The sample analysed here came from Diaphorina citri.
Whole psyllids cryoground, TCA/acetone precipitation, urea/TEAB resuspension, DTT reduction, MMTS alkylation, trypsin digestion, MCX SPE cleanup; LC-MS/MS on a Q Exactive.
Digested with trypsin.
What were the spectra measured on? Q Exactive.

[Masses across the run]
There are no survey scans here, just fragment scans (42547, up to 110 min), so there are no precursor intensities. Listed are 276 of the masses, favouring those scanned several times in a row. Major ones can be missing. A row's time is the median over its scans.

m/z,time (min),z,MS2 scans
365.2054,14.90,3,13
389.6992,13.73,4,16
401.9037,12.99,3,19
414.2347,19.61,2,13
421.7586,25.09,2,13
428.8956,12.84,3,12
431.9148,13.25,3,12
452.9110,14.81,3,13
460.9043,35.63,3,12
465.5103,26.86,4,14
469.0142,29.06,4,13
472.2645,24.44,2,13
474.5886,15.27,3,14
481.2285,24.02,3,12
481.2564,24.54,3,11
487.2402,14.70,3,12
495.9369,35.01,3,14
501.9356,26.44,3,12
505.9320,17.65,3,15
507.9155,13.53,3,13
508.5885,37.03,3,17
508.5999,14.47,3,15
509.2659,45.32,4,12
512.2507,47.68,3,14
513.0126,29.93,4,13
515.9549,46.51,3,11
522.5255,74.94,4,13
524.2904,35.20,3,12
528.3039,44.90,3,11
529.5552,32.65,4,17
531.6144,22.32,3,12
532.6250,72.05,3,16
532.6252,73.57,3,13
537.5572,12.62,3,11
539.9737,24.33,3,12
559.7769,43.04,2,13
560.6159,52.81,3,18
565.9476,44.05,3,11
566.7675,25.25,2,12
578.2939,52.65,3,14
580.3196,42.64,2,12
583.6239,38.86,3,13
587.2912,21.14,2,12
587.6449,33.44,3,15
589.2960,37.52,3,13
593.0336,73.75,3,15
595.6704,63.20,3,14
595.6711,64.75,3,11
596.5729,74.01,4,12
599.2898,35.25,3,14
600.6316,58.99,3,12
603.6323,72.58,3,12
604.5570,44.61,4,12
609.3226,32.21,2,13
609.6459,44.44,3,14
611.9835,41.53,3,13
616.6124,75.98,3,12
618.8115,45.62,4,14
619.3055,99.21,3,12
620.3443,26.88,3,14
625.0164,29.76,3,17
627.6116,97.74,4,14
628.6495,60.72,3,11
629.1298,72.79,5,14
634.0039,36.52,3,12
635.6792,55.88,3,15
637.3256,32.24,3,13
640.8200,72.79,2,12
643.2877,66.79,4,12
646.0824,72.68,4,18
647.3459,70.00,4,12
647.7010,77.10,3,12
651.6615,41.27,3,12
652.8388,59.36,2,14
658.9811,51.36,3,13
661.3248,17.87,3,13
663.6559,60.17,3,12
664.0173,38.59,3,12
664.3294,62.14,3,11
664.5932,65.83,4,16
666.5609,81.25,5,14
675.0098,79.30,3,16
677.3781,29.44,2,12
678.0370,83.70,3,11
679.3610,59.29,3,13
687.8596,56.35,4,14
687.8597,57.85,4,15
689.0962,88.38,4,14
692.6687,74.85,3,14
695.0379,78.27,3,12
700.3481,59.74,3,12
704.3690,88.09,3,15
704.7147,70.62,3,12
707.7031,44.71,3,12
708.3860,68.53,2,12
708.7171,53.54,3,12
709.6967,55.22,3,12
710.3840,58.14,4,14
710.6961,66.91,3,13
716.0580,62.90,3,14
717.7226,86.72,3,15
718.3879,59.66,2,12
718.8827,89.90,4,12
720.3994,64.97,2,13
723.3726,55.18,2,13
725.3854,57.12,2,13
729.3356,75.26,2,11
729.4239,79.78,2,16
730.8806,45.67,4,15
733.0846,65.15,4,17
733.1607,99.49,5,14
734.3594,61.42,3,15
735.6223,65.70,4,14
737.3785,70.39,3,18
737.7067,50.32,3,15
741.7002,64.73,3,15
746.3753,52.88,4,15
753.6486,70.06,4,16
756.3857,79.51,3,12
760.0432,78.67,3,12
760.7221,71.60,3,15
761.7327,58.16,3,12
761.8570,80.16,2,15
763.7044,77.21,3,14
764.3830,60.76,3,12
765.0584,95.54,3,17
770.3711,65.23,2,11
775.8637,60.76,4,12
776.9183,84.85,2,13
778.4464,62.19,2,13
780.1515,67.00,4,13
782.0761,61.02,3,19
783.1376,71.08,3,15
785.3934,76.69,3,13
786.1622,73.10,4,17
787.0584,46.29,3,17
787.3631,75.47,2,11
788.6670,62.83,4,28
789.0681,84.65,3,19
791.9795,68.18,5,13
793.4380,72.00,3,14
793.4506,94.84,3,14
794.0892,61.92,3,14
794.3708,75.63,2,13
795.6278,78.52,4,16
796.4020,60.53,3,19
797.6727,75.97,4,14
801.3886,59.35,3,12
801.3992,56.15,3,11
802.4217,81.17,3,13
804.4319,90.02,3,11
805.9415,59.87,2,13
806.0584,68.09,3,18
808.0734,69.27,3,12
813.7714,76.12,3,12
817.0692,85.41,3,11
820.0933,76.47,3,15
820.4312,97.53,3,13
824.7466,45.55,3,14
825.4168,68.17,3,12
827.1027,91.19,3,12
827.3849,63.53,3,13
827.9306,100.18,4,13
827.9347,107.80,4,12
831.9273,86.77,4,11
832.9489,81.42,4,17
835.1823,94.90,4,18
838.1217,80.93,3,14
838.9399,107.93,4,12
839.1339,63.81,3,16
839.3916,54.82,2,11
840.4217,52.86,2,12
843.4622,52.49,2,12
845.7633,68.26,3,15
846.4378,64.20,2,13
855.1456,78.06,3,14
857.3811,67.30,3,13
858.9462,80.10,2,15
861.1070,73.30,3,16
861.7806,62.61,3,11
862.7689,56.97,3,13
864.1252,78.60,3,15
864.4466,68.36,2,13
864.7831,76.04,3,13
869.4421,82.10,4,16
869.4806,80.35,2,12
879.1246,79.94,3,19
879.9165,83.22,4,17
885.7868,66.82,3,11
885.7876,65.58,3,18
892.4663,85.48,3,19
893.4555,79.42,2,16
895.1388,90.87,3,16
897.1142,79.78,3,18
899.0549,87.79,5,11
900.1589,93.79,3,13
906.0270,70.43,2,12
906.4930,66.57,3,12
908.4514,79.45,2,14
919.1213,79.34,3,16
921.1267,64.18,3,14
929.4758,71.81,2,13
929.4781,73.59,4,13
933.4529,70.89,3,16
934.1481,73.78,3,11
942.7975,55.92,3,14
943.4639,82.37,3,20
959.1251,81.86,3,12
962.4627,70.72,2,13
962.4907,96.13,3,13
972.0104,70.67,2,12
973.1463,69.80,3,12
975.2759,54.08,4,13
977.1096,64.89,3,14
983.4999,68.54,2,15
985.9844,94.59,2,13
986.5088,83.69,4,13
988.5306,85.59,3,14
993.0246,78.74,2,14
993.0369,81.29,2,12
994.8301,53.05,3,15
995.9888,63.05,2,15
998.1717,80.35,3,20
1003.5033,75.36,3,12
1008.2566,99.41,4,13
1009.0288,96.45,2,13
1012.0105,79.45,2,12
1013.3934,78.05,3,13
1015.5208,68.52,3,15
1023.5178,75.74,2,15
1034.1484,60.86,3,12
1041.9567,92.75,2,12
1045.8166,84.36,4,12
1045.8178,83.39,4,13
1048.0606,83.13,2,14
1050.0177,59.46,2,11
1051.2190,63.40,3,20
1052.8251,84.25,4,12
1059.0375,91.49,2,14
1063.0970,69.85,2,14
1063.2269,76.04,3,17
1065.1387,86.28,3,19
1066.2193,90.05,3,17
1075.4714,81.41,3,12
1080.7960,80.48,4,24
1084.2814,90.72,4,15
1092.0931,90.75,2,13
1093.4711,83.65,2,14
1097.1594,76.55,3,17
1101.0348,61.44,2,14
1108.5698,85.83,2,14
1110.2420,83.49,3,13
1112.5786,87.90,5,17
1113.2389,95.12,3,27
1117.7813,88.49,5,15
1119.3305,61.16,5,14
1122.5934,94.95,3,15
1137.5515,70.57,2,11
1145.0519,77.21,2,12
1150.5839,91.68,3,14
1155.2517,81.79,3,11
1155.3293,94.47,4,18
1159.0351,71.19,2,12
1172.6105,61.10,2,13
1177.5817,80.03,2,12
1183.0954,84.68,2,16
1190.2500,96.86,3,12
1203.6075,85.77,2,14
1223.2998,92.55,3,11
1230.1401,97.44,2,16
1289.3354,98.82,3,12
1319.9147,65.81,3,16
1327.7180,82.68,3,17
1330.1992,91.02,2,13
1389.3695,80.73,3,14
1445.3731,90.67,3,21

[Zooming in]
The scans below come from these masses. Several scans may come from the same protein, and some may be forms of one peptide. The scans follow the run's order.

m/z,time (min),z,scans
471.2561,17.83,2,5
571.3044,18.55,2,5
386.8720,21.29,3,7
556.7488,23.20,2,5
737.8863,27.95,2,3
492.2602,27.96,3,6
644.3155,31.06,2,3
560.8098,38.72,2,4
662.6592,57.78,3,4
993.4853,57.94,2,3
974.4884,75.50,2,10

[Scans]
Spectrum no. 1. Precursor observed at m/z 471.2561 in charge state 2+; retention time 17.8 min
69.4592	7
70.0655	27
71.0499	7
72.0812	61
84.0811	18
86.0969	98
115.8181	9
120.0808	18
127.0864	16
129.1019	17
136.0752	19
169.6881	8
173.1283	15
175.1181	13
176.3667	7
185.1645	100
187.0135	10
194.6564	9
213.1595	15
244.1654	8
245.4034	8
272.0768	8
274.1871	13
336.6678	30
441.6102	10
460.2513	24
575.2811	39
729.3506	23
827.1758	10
Identified fragments:
- 185.1645: a2
- 86.0969: imm L/I
- 72.0812: imm V
- 575.2811: y5
- 336.6678: y6^2+
- 70.0655: imm P
- 460.2513: y4
- 729.3506: y7
- 213.1595: b2
- 274.1871: y2
- 175.1181: y1
Peptide matches:
  VIGPN(deam)GEVR (very high)
From: Apyrase-like (LOC103522838, A0A1S3DS04)

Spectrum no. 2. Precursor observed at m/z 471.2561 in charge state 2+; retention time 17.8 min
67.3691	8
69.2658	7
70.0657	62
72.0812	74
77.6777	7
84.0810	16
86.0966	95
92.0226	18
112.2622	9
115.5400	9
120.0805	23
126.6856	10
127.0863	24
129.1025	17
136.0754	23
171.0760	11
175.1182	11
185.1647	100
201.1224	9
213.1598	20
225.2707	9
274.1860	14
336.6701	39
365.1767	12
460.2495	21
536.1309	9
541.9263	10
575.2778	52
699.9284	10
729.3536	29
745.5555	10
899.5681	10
The same precursor as scan 1 and at about the same time. Recurring here: that scan's b2, y1, y2, y4, y5, y6^2+ and y7.
Identified fragments:
- 185.1647: a2
- 86.0966: imm L/I
- 72.0812: imm V
- 70.0657: imm P
- 575.2778: y5
- 336.6701: y6^2+
- 729.3536: y7
- 460.2495: y4
- 213.1598: b2
- 274.1860: y2
- 365.1767: y7^2+
- 175.1182: y1
Peptide matches:
  VIGPN(deam)GEVR (very high)
From: Apyrase-like (LOC103522838, A0A1S3DS04)

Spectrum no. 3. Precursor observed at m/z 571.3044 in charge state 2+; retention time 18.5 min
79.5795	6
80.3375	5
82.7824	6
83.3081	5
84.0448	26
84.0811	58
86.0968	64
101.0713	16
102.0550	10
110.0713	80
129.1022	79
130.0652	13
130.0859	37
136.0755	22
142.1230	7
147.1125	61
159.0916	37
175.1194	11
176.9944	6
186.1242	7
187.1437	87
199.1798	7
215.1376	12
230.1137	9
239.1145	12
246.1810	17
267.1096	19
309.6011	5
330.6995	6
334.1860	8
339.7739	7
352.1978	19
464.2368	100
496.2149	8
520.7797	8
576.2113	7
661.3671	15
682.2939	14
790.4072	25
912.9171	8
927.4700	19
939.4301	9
Identified fragments:
- 464.2368: y7^2+
- 187.1437: a2
- 110.0713: imm H
- 129.1022: y1-H2O
- 86.0968: imm L/I
- 147.1125: y1
- 84.0811: imm K-NH3
- 130.0859: y1-NH3
- 159.0916: imm W
- 84.0448: imm E-H2O
- 790.4072: y6
- 352.1978: b3
- 927.4700: y7
- 267.1096: int(HE)
- 246.1810: y2
- 101.0713: imm Q
- 661.3671: y5
- 215.1376: b2
- 239.1145: int(HE-CO)
- 102.0550: imm E
- 230.1137: int(TQ)
- 520.7797: y8^2+
- 496.2149: int(HETQ)
- 334.1860: b3-H2O
Peptide matches:
  TIHETQWVK (very high)
From: Apyrase-like (LOC103522838, A0A1S3DS04)

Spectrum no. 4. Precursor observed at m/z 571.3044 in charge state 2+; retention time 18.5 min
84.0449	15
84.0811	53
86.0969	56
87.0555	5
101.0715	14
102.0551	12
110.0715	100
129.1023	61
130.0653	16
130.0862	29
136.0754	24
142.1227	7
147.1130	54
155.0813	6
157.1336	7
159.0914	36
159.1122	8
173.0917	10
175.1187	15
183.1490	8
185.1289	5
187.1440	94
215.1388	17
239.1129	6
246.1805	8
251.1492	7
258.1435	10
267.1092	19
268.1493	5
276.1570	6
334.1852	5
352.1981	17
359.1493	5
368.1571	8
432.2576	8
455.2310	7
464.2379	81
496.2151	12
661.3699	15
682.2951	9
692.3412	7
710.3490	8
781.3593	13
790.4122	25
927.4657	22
Same precursor as scan 3 and at about the same time. Shared peaks include scan 3's b2, b3, y1, y2, y5, y6, y7 and y7^2+.
Identified fragments:
- 110.0715: imm H
- 187.1440: a2
- 464.2379: y7^2+
- 129.1023: y1-H2O
- 86.0969: imm L/I
- 147.1130: y1
- 84.0811: imm K-NH3
- 159.0914: imm W
- 130.0862: y1-NH3
- 790.4122: y6
- 927.4657: y7
- 267.1092: int(HE)
- 352.1981: b3
- 215.1388: b2
- 661.3699: y5
- 84.0449: imm E-H2O
- 101.0715: imm Q
- 102.0551: imm E
- 496.2151: int(HETQ)
- 368.1571: int(HET)
- 432.2576: y3
- 246.1805: y2
- 710.3490: b6
- 692.3412: b6-H2O
- 455.2310: y7-H2O^2+
- 251.1492: int(IH)
- 239.1129: int(HE-CO)
- 334.1852: b3-H2O
Peptide matches:
  TIHETQWVK (very high)
From: Apyrase-like (LOC103522838, A0A1S3DS04)

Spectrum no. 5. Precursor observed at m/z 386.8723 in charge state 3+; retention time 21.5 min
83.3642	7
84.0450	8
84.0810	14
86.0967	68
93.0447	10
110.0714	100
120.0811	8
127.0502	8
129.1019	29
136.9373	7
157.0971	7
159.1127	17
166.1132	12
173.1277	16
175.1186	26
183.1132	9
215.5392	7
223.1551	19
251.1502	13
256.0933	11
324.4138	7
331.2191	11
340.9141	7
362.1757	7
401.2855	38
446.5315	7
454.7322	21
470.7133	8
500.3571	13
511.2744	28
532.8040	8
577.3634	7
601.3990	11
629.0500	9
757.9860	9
Identified fragments:
- 110.0714: imm H
- 86.0967: imm L/I
- 511.2744: y8^2+
- 175.1186: y1
- 454.7322: y7^2+
- 223.1551: a2
- 251.1502: b2
- 166.1132: y2^2+
- 331.2191: y2
- 120.0811: imm F
- 84.0450: imm E-H2O
Peptide matches:
  HLSVEFDRR (high)
From: Apyrase-like (LOC103522838, A0A1S3DS04)

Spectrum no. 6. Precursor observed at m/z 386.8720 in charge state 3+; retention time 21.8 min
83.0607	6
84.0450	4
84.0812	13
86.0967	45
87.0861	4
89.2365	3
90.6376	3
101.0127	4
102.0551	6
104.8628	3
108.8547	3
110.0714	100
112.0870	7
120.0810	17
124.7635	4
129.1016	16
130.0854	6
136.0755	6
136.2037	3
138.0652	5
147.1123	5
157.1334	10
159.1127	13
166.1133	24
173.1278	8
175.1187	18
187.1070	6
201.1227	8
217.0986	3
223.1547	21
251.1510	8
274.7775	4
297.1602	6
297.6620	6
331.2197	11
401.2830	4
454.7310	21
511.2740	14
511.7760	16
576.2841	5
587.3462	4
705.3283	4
Same precursor as scan 5 and at about the same time. The peaks in common include scan 5's b2, y1, y2, y2^2+, y7^2+ and y8^2+.
Identified fragments:
- 110.0714: imm H
- 86.0967: imm L/I
- 166.1133: y2^2+
- 223.1547: a2
- 454.7310: y7^2+
- 175.1187: y1
- 120.0810: imm F
- 511.7760: y8^2+ isotope
- 511.2740: y8^2+
- 159.1127: int(SV-CO)
- 331.2197: y2
- 251.1510: b2
- 201.1227: int(LS)
- 173.1278: int(LS-CO)
- 112.0870: imm R-NH3
- 187.1070: int(SV)
- 297.1602: y4^2+
- 102.0551: imm E
- 576.2841: y4-NH3
- 84.0450: imm E-H2O
- 705.3283: y5-NH3
Peptide matches:
  HLSVEFDRR (very high)
From: Apyrase-like (LOC103522838, A0A1S3DS04)

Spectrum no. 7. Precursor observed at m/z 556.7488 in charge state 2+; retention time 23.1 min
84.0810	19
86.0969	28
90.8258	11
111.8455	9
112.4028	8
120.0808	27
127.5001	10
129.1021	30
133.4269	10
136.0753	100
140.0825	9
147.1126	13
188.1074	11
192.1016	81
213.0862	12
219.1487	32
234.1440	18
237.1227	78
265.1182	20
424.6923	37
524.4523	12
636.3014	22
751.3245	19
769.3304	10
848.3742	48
Identified fragments:
- 136.0753: imm Y
- 237.1227: a2
- 848.3742: y7
- 424.6923: y7^2+
- 129.1021: y1-H2O
- 636.3014: y5
- 265.1182: b2
- 751.3245: y6
- 84.0810: imm K-NH3
- 234.1440: y2
- 147.1126: y1
- 213.0862: int(PD)
Peptide matches:
  YTPDSWESK (very high)
From: Apyrase-like (LOC103522838, A0A1S3DS04)

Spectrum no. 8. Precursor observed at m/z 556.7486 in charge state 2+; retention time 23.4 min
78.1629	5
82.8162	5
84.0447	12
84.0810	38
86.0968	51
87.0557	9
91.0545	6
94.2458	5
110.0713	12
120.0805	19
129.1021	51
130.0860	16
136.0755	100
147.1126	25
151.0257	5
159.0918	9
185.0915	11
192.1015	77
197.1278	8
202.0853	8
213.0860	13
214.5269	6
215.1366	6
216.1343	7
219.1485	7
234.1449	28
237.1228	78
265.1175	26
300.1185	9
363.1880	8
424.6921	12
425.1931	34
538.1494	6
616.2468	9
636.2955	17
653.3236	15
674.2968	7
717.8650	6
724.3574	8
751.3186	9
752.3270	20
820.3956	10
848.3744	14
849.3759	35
The same precursor as scan 7 and at about the same time. The peaks in common include scan 7's b2, y1, y2, y5, y6, y7 and y7^2+.
Identified fragments:
- 136.0755: imm Y
- 237.1228: a2
- 129.1021: y1-H2O
- 84.0810: imm K-NH3
- 234.1449: y2
- 265.1175: b2
- 147.1126: y1
- 636.2955: y5
- 130.0860: y1-NH3
- 848.3744: y7
- 213.0860: int(PD)
- 424.6921: y7^2+
- 84.0447: imm E-H2O
- 185.0915: int(PD-CO)
- 159.0918: imm W
- 300.1185: int(PDS)
- 751.3186: y6
- 363.1880: y3
- 216.1343: y2-H2O
Peptide matches:
  YTPDSWESK (very high)
From: Apyrase-like (LOC103522838, A0A1S3DS04)

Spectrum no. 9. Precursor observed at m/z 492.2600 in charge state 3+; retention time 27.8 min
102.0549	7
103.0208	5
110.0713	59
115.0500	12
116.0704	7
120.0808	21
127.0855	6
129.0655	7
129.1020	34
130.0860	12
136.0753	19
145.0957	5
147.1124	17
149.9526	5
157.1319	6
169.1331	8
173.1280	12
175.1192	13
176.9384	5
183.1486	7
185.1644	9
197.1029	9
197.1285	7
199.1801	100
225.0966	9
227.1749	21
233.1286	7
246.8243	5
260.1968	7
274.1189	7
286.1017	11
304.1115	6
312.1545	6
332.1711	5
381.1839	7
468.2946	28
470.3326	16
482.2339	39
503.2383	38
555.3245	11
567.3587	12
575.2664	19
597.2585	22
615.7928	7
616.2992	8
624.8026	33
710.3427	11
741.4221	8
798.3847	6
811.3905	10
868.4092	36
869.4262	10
Identified fragments:
- 199.1801: a2
- 110.0713: imm H
- 482.2339: y4
- 503.2383: y9^2+
- 868.4092: y8
- 624.8026: y12^2+
- 597.2585: y5
- 227.1749: b2
- 575.2664: y11^2+
- 136.0753: imm Y
- 175.1192: y1
- 710.3427: y6
- 811.3905: y7
- 197.1029: int(SH-CO)
- 225.0966: int(SH)
- 616.2992: y12-H2O^2+ isotope
- 381.1839: int(VGSH)
- 615.7928: y12-H2O^2+
Peptide matches:
  LIVGSHGTLN(deam)GYSR (very high)
From: Apyrase-like (LOC103522838, A0A1S3DS04)

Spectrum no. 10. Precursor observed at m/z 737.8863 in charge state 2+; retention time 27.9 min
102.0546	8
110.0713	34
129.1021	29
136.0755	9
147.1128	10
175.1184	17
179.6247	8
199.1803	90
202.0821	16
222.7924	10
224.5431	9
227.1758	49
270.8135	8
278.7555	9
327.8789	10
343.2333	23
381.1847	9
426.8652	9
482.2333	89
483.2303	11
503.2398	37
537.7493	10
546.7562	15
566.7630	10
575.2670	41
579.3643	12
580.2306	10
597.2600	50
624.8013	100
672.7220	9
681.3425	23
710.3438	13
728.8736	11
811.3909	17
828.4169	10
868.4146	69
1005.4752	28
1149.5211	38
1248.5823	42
The same neutral mass as scan 9, at another charge and at about the same time. Shared peaks include scan 9's y4, y5, y6, y7, y8, y9^2+, y11^2+ and y12^2+.
Identified fragments:
- 624.8013: y12^2+
- 199.1803: a2
- 482.2333: y4
- 868.4146: y8
- 597.2600: y5
- 227.1758: b2
- 1248.5823: y12
- 575.2670: y11^2+
- 1149.5211: y11
- 503.2398: y9^2+
- 110.0713: imm H
- 1005.4752: y9
- 681.3425: y13^2+
- 175.1184: y1
- 811.3909: y7
- 546.7562: y10^2+
- 710.3438: y6
- 728.8736: precursor-H2O^2+
- 580.2306: y5-NH3
- 537.7493: y10-H2O^2+
- 381.1847: int(VGSH)
- 136.0755: imm Y
Peptide matches:
  LIVGSHGTLN(deam)GYSR (very high)
From: Apyrase-like (LOC103522838, A0A1S3DS04)

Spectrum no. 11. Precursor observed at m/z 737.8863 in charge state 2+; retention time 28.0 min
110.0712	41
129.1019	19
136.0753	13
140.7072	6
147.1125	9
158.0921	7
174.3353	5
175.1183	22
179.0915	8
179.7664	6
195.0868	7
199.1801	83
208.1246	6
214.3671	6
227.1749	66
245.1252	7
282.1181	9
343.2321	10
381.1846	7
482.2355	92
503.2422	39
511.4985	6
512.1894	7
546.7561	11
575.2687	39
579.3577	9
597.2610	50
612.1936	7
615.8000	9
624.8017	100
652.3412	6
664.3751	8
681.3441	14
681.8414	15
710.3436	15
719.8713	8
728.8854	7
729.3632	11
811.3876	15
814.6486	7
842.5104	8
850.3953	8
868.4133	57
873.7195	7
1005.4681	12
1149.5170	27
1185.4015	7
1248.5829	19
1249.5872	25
Same precursor as scan 10 and at about the same time. Recurring here: scan 10's y9, y9^2+, y10^2+, y11, y11^2+, y12, y12^2+ and y13^2+.
Identified fragments:
- 624.8017: y12^2+
- 482.2355: y4
- 199.1801: a2
- 227.1749: b2
- 868.4133: y8
- 597.2610: y5
- 110.0712: imm H
- 503.2422: y9^2+
- 575.2687: y11^2+
- 1149.5170: y11
- 1249.5872: y12 isotope
- 175.1183: y1
- 1248.5829: y12
- 710.3436: y6
- 811.3876: y7
- 681.8414: y13^2+ isotope
- 681.3441: y13^2+
- 136.0753: imm Y
- 1005.4681: y9
- 546.7561: y10^2+
- 729.3632: precursor-NH3^2+
- 615.8000: y12-H2O^2+
- 282.1181: int(GSH)
- 850.3953: y8-H2O
- 664.3751: b7
- 381.1846: int(VGSH)
- 245.1252: y2-NH3
- 728.8854: precursor-H2O^2+
- 195.0868: int(HG)
- 158.0921: y1-NH3
Peptide matches:
  LIVGSHGTLN(deam)GYSR (very high)
From: Apyrase-like (LOC103522838, A0A1S3DS04)

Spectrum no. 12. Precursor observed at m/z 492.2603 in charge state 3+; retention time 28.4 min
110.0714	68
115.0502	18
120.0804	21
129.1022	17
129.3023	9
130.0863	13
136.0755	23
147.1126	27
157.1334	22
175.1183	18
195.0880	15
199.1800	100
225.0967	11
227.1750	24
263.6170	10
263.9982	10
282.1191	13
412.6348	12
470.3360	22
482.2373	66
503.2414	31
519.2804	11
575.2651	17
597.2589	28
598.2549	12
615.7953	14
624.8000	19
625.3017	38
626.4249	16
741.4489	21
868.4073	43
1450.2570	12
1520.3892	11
The same precursor as scan 9. Shared peaks include scan 9's b2, y1, y4, y5, y8, y9^2+, y11^2+ and y12^2+.
Identified fragments:
- 199.1800: a2
- 110.0714: imm H
- 482.2373: y4
- 868.4073: y8
- 503.2414: y9^2+
- 597.2589: y5
- 227.1750: b2
- 136.0755: imm Y
- 624.8000: y12^2+
- 175.1183: y1
- 575.2651: y11^2+
- 195.0880: int(HG)
- 615.7953: y12-H2O^2+
- 282.1191: int(GSH)
- 225.0967: int(SH)
Peptide matches:
  LIVGSHGTLN(deam)GYSR (very high)
From: Apyrase-like (LOC103522838, A0A1S3DS04)

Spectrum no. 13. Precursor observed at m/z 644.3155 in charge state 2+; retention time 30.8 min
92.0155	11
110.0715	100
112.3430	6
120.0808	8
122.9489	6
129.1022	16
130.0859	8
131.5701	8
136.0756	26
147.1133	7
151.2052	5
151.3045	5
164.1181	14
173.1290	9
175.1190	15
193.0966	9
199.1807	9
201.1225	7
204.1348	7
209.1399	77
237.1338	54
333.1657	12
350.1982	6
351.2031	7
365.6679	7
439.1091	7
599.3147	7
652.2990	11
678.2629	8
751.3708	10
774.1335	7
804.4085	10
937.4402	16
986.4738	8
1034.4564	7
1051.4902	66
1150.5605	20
Identified fragments:
- 110.0715: imm H
- 209.1399: a2
- 1051.4902: y8
- 237.1338: b2
- 136.0756: imm Y
- 1150.5605: y9
- 937.4402: y7
- 175.1190: y1
- 333.1657: b3-H2O
- 652.2990: y5
- 751.3708: y6
- 1034.4564: y8-NH3
Peptide matches:
  HVNWVENYAR (very high)
From: Apyrase-like (LOC103522838, A0A1S3DS04)

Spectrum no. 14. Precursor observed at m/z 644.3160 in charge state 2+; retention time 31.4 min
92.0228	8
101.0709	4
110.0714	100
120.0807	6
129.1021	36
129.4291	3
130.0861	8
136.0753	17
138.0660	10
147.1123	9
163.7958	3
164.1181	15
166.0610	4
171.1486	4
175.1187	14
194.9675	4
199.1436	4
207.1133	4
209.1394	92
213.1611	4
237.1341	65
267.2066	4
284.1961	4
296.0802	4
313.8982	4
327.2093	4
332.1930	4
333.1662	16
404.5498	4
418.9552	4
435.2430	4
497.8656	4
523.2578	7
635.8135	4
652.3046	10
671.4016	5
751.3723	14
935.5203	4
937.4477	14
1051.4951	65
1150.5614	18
Same precursor as scan 13. Shared peaks include that scan's b2, y1, y5, y6, y7, y8 and y9.
Identified fragments:
- 110.0714: imm H
- 209.1394: a2
- 237.1341: b2
- 1051.4951: y8
- 1150.5614: y9
- 136.0753: imm Y
- 333.1662: b3-H2O
- 937.4477: y7
- 751.3723: y6
- 175.1187: y1
- 652.3046: y5
- 523.2578: y4
Peptide matches:
  HVNWVENYAR (very high)
From: Apyrase-like (LOC103522838, A0A1S3DS04)

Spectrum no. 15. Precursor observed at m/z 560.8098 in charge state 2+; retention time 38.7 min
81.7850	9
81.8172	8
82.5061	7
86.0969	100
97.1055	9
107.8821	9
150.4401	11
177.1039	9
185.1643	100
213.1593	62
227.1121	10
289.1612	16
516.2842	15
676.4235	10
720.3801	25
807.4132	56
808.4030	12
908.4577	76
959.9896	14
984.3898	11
Identified fragments:
- 86.0969: imm L/I
- 185.1643: a2
- 908.4577: y9
- 213.1593: b2
- 807.4132: y8
- 720.3801: y7
- 289.1612: y3
- 516.2842: y5
Peptide matches:
  VLTSGFNLGGR (very high)
From: Apyrase-like (LOC103522838, A0A1S3DS04)

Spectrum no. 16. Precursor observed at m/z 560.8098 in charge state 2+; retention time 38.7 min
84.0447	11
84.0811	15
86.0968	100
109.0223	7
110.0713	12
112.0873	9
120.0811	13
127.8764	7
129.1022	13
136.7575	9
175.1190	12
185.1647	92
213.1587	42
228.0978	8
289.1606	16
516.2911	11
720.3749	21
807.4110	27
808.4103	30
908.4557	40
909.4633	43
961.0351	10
The same precursor as scan 15 and at about the same time. Recurring here: that scan's b2, y3, y5, y7, y8 and y9.
Identified fragments:
- 86.0968: imm L/I
- 185.1647: a2
- 909.4633: y9 isotope
- 213.1587: b2
- 908.4557: y9
- 807.4110: y8
- 720.3749: y7
- 289.1606: y3
- 120.0811: imm F
- 175.1190: y1
- 516.2911: y5
- 112.0873: imm R-NH3
Peptide matches:
  VLTSGFNLGGR (very high)
From: Apyrase-like (LOC103522838, A0A1S3DS04)

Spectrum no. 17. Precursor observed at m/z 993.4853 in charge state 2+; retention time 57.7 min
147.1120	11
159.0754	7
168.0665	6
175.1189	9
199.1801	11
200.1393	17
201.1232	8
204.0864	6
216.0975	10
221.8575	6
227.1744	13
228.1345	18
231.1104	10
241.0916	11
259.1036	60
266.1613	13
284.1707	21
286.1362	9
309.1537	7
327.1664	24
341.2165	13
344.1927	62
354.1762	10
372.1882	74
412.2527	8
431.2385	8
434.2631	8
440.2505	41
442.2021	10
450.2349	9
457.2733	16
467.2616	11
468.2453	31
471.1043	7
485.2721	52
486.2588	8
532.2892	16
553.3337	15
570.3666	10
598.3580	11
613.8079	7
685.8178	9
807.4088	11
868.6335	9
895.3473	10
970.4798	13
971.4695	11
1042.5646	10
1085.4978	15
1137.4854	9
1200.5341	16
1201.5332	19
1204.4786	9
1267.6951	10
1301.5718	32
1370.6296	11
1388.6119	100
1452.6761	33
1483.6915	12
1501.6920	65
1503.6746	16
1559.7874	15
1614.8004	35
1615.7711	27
Identified fragments:
- 1388.6119: y11
- 372.1882: b4
- 1501.6920: y12
- 344.1927: a4
- 259.1036: b3
- 485.2721: b5
- 1614.8004: y13
- 1301.5718: y10
- 468.2453: b5-NH3
- 284.1707: y2
- 1201.5332: y9 isotope
- 228.1345: int(NI)
- 200.1393: int(NI-CO)
- 532.2892: y4
- 457.2733: a5
- 1200.5341: y9
- 1085.4978: y8
- 970.4798: y7
- 227.1744: int(IL)
- 266.1613: y2-H2O
- 341.2165: int(NIL)
- 1483.6915: y12-H2O
- 199.1801: int(IL-CO)
- 241.0916: b3-H2O
- 147.1120: y1
- 467.2616: b5-H2O
- 807.4088: y6
- 598.3580: b6
- 231.1104: a3
- 354.1762: b4-H2O
- 685.8178: y11-H2O^2+
- 201.1232: int(IS)
- 431.2385: y3
Peptide matches:
  GSNILISTDDYFQTFHK (very high)
From: Apyrase-like (LOC103522838, A0A1S3DS04)

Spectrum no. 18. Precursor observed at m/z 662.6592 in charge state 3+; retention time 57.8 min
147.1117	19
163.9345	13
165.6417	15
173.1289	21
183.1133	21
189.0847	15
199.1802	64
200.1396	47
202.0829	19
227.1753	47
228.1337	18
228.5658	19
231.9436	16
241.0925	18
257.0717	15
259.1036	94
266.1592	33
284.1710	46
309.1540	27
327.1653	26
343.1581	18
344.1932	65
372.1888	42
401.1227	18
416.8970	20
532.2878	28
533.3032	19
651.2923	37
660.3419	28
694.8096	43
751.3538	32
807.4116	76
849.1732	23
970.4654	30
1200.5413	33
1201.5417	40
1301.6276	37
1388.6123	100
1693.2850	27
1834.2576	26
The same neutral mass as scan 17, in a different charge state and at about the same time. Shared peaks include scan 17's b4, y1, y2, y4, y6, y7, y9 and y11.
Identified fragments:
- 1388.6123: y11
- 259.1036: b3
- 807.4116: y6
- 344.1932: a4
- 199.1802: int(IL-CO)
- 227.1753: int(IL)
- 200.1396: int(NI-CO)
- 284.1710: y2
- 694.8096: y11^2+
- 372.1888: b4
- 1201.5417: y9 isotope
- 651.2923: y10^2+
- 1200.5413: y9
- 266.1592: y2-H2O
- 751.3538: y12^2+
- 970.4654: y7
- 660.3419: y5
- 532.2878: y4
- 202.0829: int(SN)
- 147.1117: y1
- 228.1337: int(NI)
- 241.0925: b3-H2O
Peptide matches:
  GSNILISTDDYFQTFHK (very high)
From: Apyrase-like (LOC103522838, A0A1S3DS04)

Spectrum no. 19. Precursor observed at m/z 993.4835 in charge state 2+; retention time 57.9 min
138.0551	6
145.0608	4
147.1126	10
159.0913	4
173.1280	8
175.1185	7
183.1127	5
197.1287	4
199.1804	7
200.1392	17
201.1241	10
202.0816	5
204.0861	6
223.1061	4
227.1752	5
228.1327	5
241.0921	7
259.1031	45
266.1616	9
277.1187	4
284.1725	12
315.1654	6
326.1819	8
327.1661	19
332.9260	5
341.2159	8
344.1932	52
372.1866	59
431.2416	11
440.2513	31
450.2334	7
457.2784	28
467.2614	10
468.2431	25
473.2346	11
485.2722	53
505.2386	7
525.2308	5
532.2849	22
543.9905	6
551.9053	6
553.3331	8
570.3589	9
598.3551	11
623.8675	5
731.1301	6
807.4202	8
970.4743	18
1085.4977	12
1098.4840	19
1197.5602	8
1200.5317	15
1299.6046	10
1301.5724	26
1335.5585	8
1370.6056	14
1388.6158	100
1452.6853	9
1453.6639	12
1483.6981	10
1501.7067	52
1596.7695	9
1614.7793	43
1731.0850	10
Same neutral mass as scan 18, in a different charge state and at about the same time. Shared peaks include that scan's b4, y1, y2, y4, y6, y7, y9 and y11.
Identified fragments:
- 1388.6158: y11
- 372.1866: b4
- 485.2722: b5
- 1501.7067: y12
- 344.1932: a4
- 259.1031: b3
- 1614.7793: y13
- 457.2784: a5
- 1301.5724: y10
- 468.2431: b5-NH3
- 532.2849: y4
- 970.4743: y7
- 200.1392: int(NI-CO)
- 1200.5317: y9
- 1370.6056: y11-H2O
- 284.1725: y2
- 1085.4977: y8
- 431.2416: y3
- 598.3551: b6
- 467.2614: b5-H2O
- 201.1241: int(IS)
- 147.1126: y1
- 1483.6981: y12-H2O
- 1596.7695: y13-H2O
- 266.1616: y2-H2O
- 570.3589: a6
- 807.4202: y6
- 173.1280: int(IS-CO)
- 341.2159: int(NIL)
- 241.0921: b3-H2O
- 199.1804: int(IL-CO)
- 315.1654: int(SNI)
- 227.1752: int(IL)
- 228.1327: int(NI)
- 183.1127: int(IS-H2O)
- 202.0816: int(SN)
- 145.0608: b2
Peptide matches:
  GSNILISTDDYFQTFHK (very high)
From: Apyrase-like (LOC103522838, A0A1S3DS04)

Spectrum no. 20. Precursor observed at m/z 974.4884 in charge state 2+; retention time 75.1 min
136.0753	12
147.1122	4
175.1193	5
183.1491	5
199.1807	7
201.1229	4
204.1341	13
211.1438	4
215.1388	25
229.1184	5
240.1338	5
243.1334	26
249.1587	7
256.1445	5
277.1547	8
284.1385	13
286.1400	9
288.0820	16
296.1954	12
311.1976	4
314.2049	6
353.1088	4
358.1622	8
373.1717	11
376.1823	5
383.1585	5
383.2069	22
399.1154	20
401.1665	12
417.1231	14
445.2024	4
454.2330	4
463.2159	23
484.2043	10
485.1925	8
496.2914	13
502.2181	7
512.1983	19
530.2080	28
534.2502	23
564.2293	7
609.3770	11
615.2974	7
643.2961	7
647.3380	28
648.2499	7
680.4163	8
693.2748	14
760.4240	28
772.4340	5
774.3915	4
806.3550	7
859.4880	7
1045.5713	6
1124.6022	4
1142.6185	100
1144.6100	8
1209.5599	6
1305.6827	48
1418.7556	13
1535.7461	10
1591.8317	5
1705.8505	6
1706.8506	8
Identified fragments:
- 1142.6185: y11
- 1305.6827: y12
- 530.2080: b5
- 647.3380: y7
- 760.4240: y8
- 243.1334: b2
- 215.1388: a2
- 534.2502: y6
- 463.2159: y5
- 383.2069: int(PWV)
- 512.1983: b5-H2O
- 288.0820: int(N(deam)GD)
- 417.1231: int(EN(deam)GD)
- 204.1341: y2
- 1418.7556: y13
- 496.2914: int(PWVI)
- 284.1385: int(PW)
- 401.1665: int(N(deam)GDI)
- 136.0753: imm Y
- 609.3770: int(PWVIL)
- 286.1400: int(GDI)
- 680.4163: int(PWVILA)
- 1706.8506: y16 isotope
- 358.1622: b3
- 277.1547: int(IY)
- 615.2974: a6
- 643.2961: b6
- 249.1587: int(IY-CO)
- 806.3550: b7
- 859.4880: y9
- 1045.5713: y10
- 1705.8505: y16
- 229.1184: int(DI)
- 376.1823: y4
- 256.1445: int(PW-CO)
- 445.2024: y5-H2O
- 147.1122: y1
- 1124.6022: y11-H2O
- 201.1229: int(DI-CO)
Peptide matches:
  IEN(deam)GDIYPWVILASGDGK (very high)
From: Apyrase-like (LOC103522838, A0A1S3DS04)

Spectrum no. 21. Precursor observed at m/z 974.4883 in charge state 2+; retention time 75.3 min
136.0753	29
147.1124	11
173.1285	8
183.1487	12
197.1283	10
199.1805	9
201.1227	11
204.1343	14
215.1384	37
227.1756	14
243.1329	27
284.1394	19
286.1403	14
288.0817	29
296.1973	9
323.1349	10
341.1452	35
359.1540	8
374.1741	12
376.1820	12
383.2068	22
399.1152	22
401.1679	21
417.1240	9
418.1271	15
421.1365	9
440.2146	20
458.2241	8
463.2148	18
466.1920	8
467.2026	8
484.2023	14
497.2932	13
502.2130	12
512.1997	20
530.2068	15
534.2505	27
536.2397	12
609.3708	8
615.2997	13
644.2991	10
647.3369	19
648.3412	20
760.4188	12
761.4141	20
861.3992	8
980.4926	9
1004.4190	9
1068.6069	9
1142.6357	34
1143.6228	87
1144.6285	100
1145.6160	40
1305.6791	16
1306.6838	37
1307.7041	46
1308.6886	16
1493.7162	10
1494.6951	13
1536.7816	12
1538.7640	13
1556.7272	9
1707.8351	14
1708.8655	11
The same precursor as scan 20 and at about the same time. Recurring here: that scan's y1, y2, y4, y5, y6, y7, y8 and y12.
Identified fragments:
- 215.1384: a2
- 136.0753: imm Y
- 288.0817: int(N(deam)GD)
- 534.2505: y6
- 243.1329: b2
- 383.2068: int(PWV)
- 401.1679: int(N(deam)GDI)
- 512.1997: b5-H2O
- 647.3369: y7
- 463.2148: y5
- 1305.6791: y12
- 530.2068: b5
- 286.1403: int(GDI)
- 204.1343: y2
- 760.4188: y8
- 502.2130: a5
- 376.1820: y4
- 147.1124: y1
- 417.1240: int(EN(deam)GD)
- 609.3708: int(PWVIL)
- 359.1540: y4-NH3
Peptide matches:
  IEN(deam)GDIYPWVILASGDGK (high)
From: Apyrase-like (LOC103522838, A0A1S3DS04)

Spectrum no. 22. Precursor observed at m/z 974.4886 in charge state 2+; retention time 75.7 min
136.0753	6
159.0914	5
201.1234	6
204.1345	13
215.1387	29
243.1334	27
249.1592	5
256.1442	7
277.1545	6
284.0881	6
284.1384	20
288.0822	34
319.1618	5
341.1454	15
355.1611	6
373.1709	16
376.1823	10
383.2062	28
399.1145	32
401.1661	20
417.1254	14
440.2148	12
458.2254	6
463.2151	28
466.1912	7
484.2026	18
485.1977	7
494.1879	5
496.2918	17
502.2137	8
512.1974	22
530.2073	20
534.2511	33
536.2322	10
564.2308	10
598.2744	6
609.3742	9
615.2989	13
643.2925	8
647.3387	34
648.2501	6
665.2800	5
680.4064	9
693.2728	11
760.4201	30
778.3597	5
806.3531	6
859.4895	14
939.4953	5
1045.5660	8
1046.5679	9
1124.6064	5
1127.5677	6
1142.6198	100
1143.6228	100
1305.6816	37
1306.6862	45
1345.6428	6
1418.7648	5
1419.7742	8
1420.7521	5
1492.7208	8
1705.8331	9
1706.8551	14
Same precursor as scan 20. The peaks in common include that scan's y7, y8, y9, y10, y11, y12, y13 and y16.
Identified fragments:
- 1143.6228: y11 isotope
- 1142.6198: y11
- 1306.6862: y12 isotope
- 1305.6816: y12
- 288.0822: int(N(deam)GD)
- 647.3387: y7
- 534.2511: y6
- 760.4201: y8
- 215.1387: a2
- 383.2062: int(PWV)
- 463.2151: y5
- 243.1334: b2
- 512.1974: b5-H2O
- 530.2073: b5
- 401.1661: int(N(deam)GDI)
- 284.1384: int(PW)
- 496.2918: int(PWVI)
- 417.1254: int(EN(deam)GD)
- 859.4895: y9
- 204.1345: y2
- 615.2989: a6
- 376.1823: y4
- 609.3742: int(PWVIL)
- 1705.8331: y16
- 1046.5679: y10 isotope
- 502.2137: a5
- 643.2925: b6
- 1419.7742: y13 isotope
- 1045.5660: y10
- 256.1442: int(PW-CO)
- 806.3531: b7
- 136.0753: imm Y
- 277.1545: int(IY)
- 1418.7648: y13
- 778.3597: a7
- 249.1592: int(IY-CO)
- 319.1618: y3
- 1124.6064: y11-H2O
- 159.0914: imm W
Peptide matches:
  IEN(deam)GDIYPWVILASGDGK (high)
From: Apyrase-like (LOC103522838, A0A1S3DS04)

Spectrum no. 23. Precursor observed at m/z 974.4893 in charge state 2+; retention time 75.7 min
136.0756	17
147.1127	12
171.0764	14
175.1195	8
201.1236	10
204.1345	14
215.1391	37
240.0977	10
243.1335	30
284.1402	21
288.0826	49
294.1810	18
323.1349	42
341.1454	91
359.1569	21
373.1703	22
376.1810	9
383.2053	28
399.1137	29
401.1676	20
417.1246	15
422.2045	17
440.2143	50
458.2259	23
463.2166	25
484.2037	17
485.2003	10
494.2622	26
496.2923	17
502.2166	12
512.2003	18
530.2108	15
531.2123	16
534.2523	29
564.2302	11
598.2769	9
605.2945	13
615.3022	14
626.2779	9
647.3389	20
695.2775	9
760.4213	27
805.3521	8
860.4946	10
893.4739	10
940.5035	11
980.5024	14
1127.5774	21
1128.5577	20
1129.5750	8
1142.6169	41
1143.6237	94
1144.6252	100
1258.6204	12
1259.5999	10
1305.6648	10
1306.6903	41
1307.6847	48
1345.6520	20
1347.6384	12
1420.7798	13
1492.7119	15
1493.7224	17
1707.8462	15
The same precursor as scan 22 and at about the same time. Recurring here: that scan's y2, y4, y5, y6, y7, y8, y11 and y12.
Identified fragments:
- 288.0826: int(N(deam)GD)
- 1142.6169: y11
- 215.1391: a2
- 243.1335: b2
- 534.2523: y6
- 383.2053: int(PWV)
- 760.4213: y8
- 463.2166: y5
- 359.1569: y4-NH3
- 647.3389: y7
- 401.1676: int(N(deam)GDI)
- 512.2003: b5-H2O
- 136.0756: imm Y
- 496.2923: int(PWVI)
- 530.2108: b5
- 417.1246: int(EN(deam)GD)
- 204.1345: y2
- 502.2166: a5
- 147.1127: y1
- 1305.6648: y12
- 376.1810: y4
- 626.2779: b6-NH3
Peptide matches:
  IEN(deam)GDIYPWVILASGDGK (high)
From: Apyrase-like (LOC103522838, A0A1S3DS04)

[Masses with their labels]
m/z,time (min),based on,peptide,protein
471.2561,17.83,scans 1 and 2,VIGPN(deam)GEVR,Apyrase-like (A0A1S3DS04)
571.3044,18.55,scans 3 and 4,TIHETQWVK,Apyrase-like (A0A1S3DS04)
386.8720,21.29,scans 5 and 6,HLSVEFDRR,Apyrase-like (A0A1S3DS04)
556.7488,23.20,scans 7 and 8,YTPDSWESK,Apyrase-like (A0A1S3DS04)
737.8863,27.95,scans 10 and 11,LIVGSHGTLN(deam)GYSR,Apyrase-like (A0A1S3DS04)
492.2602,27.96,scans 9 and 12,LIVGSHGTLN(deam)GYSR,Apyrase-like (A0A1S3DS04)
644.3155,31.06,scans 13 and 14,HVNWVENYAR,Apyrase-like (A0A1S3DS04)
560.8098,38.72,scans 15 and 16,VLTSGFNLGGR,Apyrase-like (A0A1S3DS04)
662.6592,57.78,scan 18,GSNILISTDDYFQTFHK,Apyrase-like (A0A1S3DS04)
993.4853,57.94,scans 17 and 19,GSNILISTDDYFQTFHK,Apyrase-like (A0A1S3DS04)
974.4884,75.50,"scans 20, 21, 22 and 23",IEN(deam)GDIYPWVILASGDGK,Apyrase-like (A0A1S3DS04)

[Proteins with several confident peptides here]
- Scans 1, 2, 3, 4, 5, 6, 7, 8, 9, 10, 11, 12, 13, 14, 15, 16, 17, 18, 19, 20, 21, 22 and 23: 9 peptides of Apyrase-like (LOC103522838, A0A1S3DS04). These scans cover residues 23-31, 45-53, 57-67, 94-111, 128-141, 145-172 and 218-234 of its 351 residues.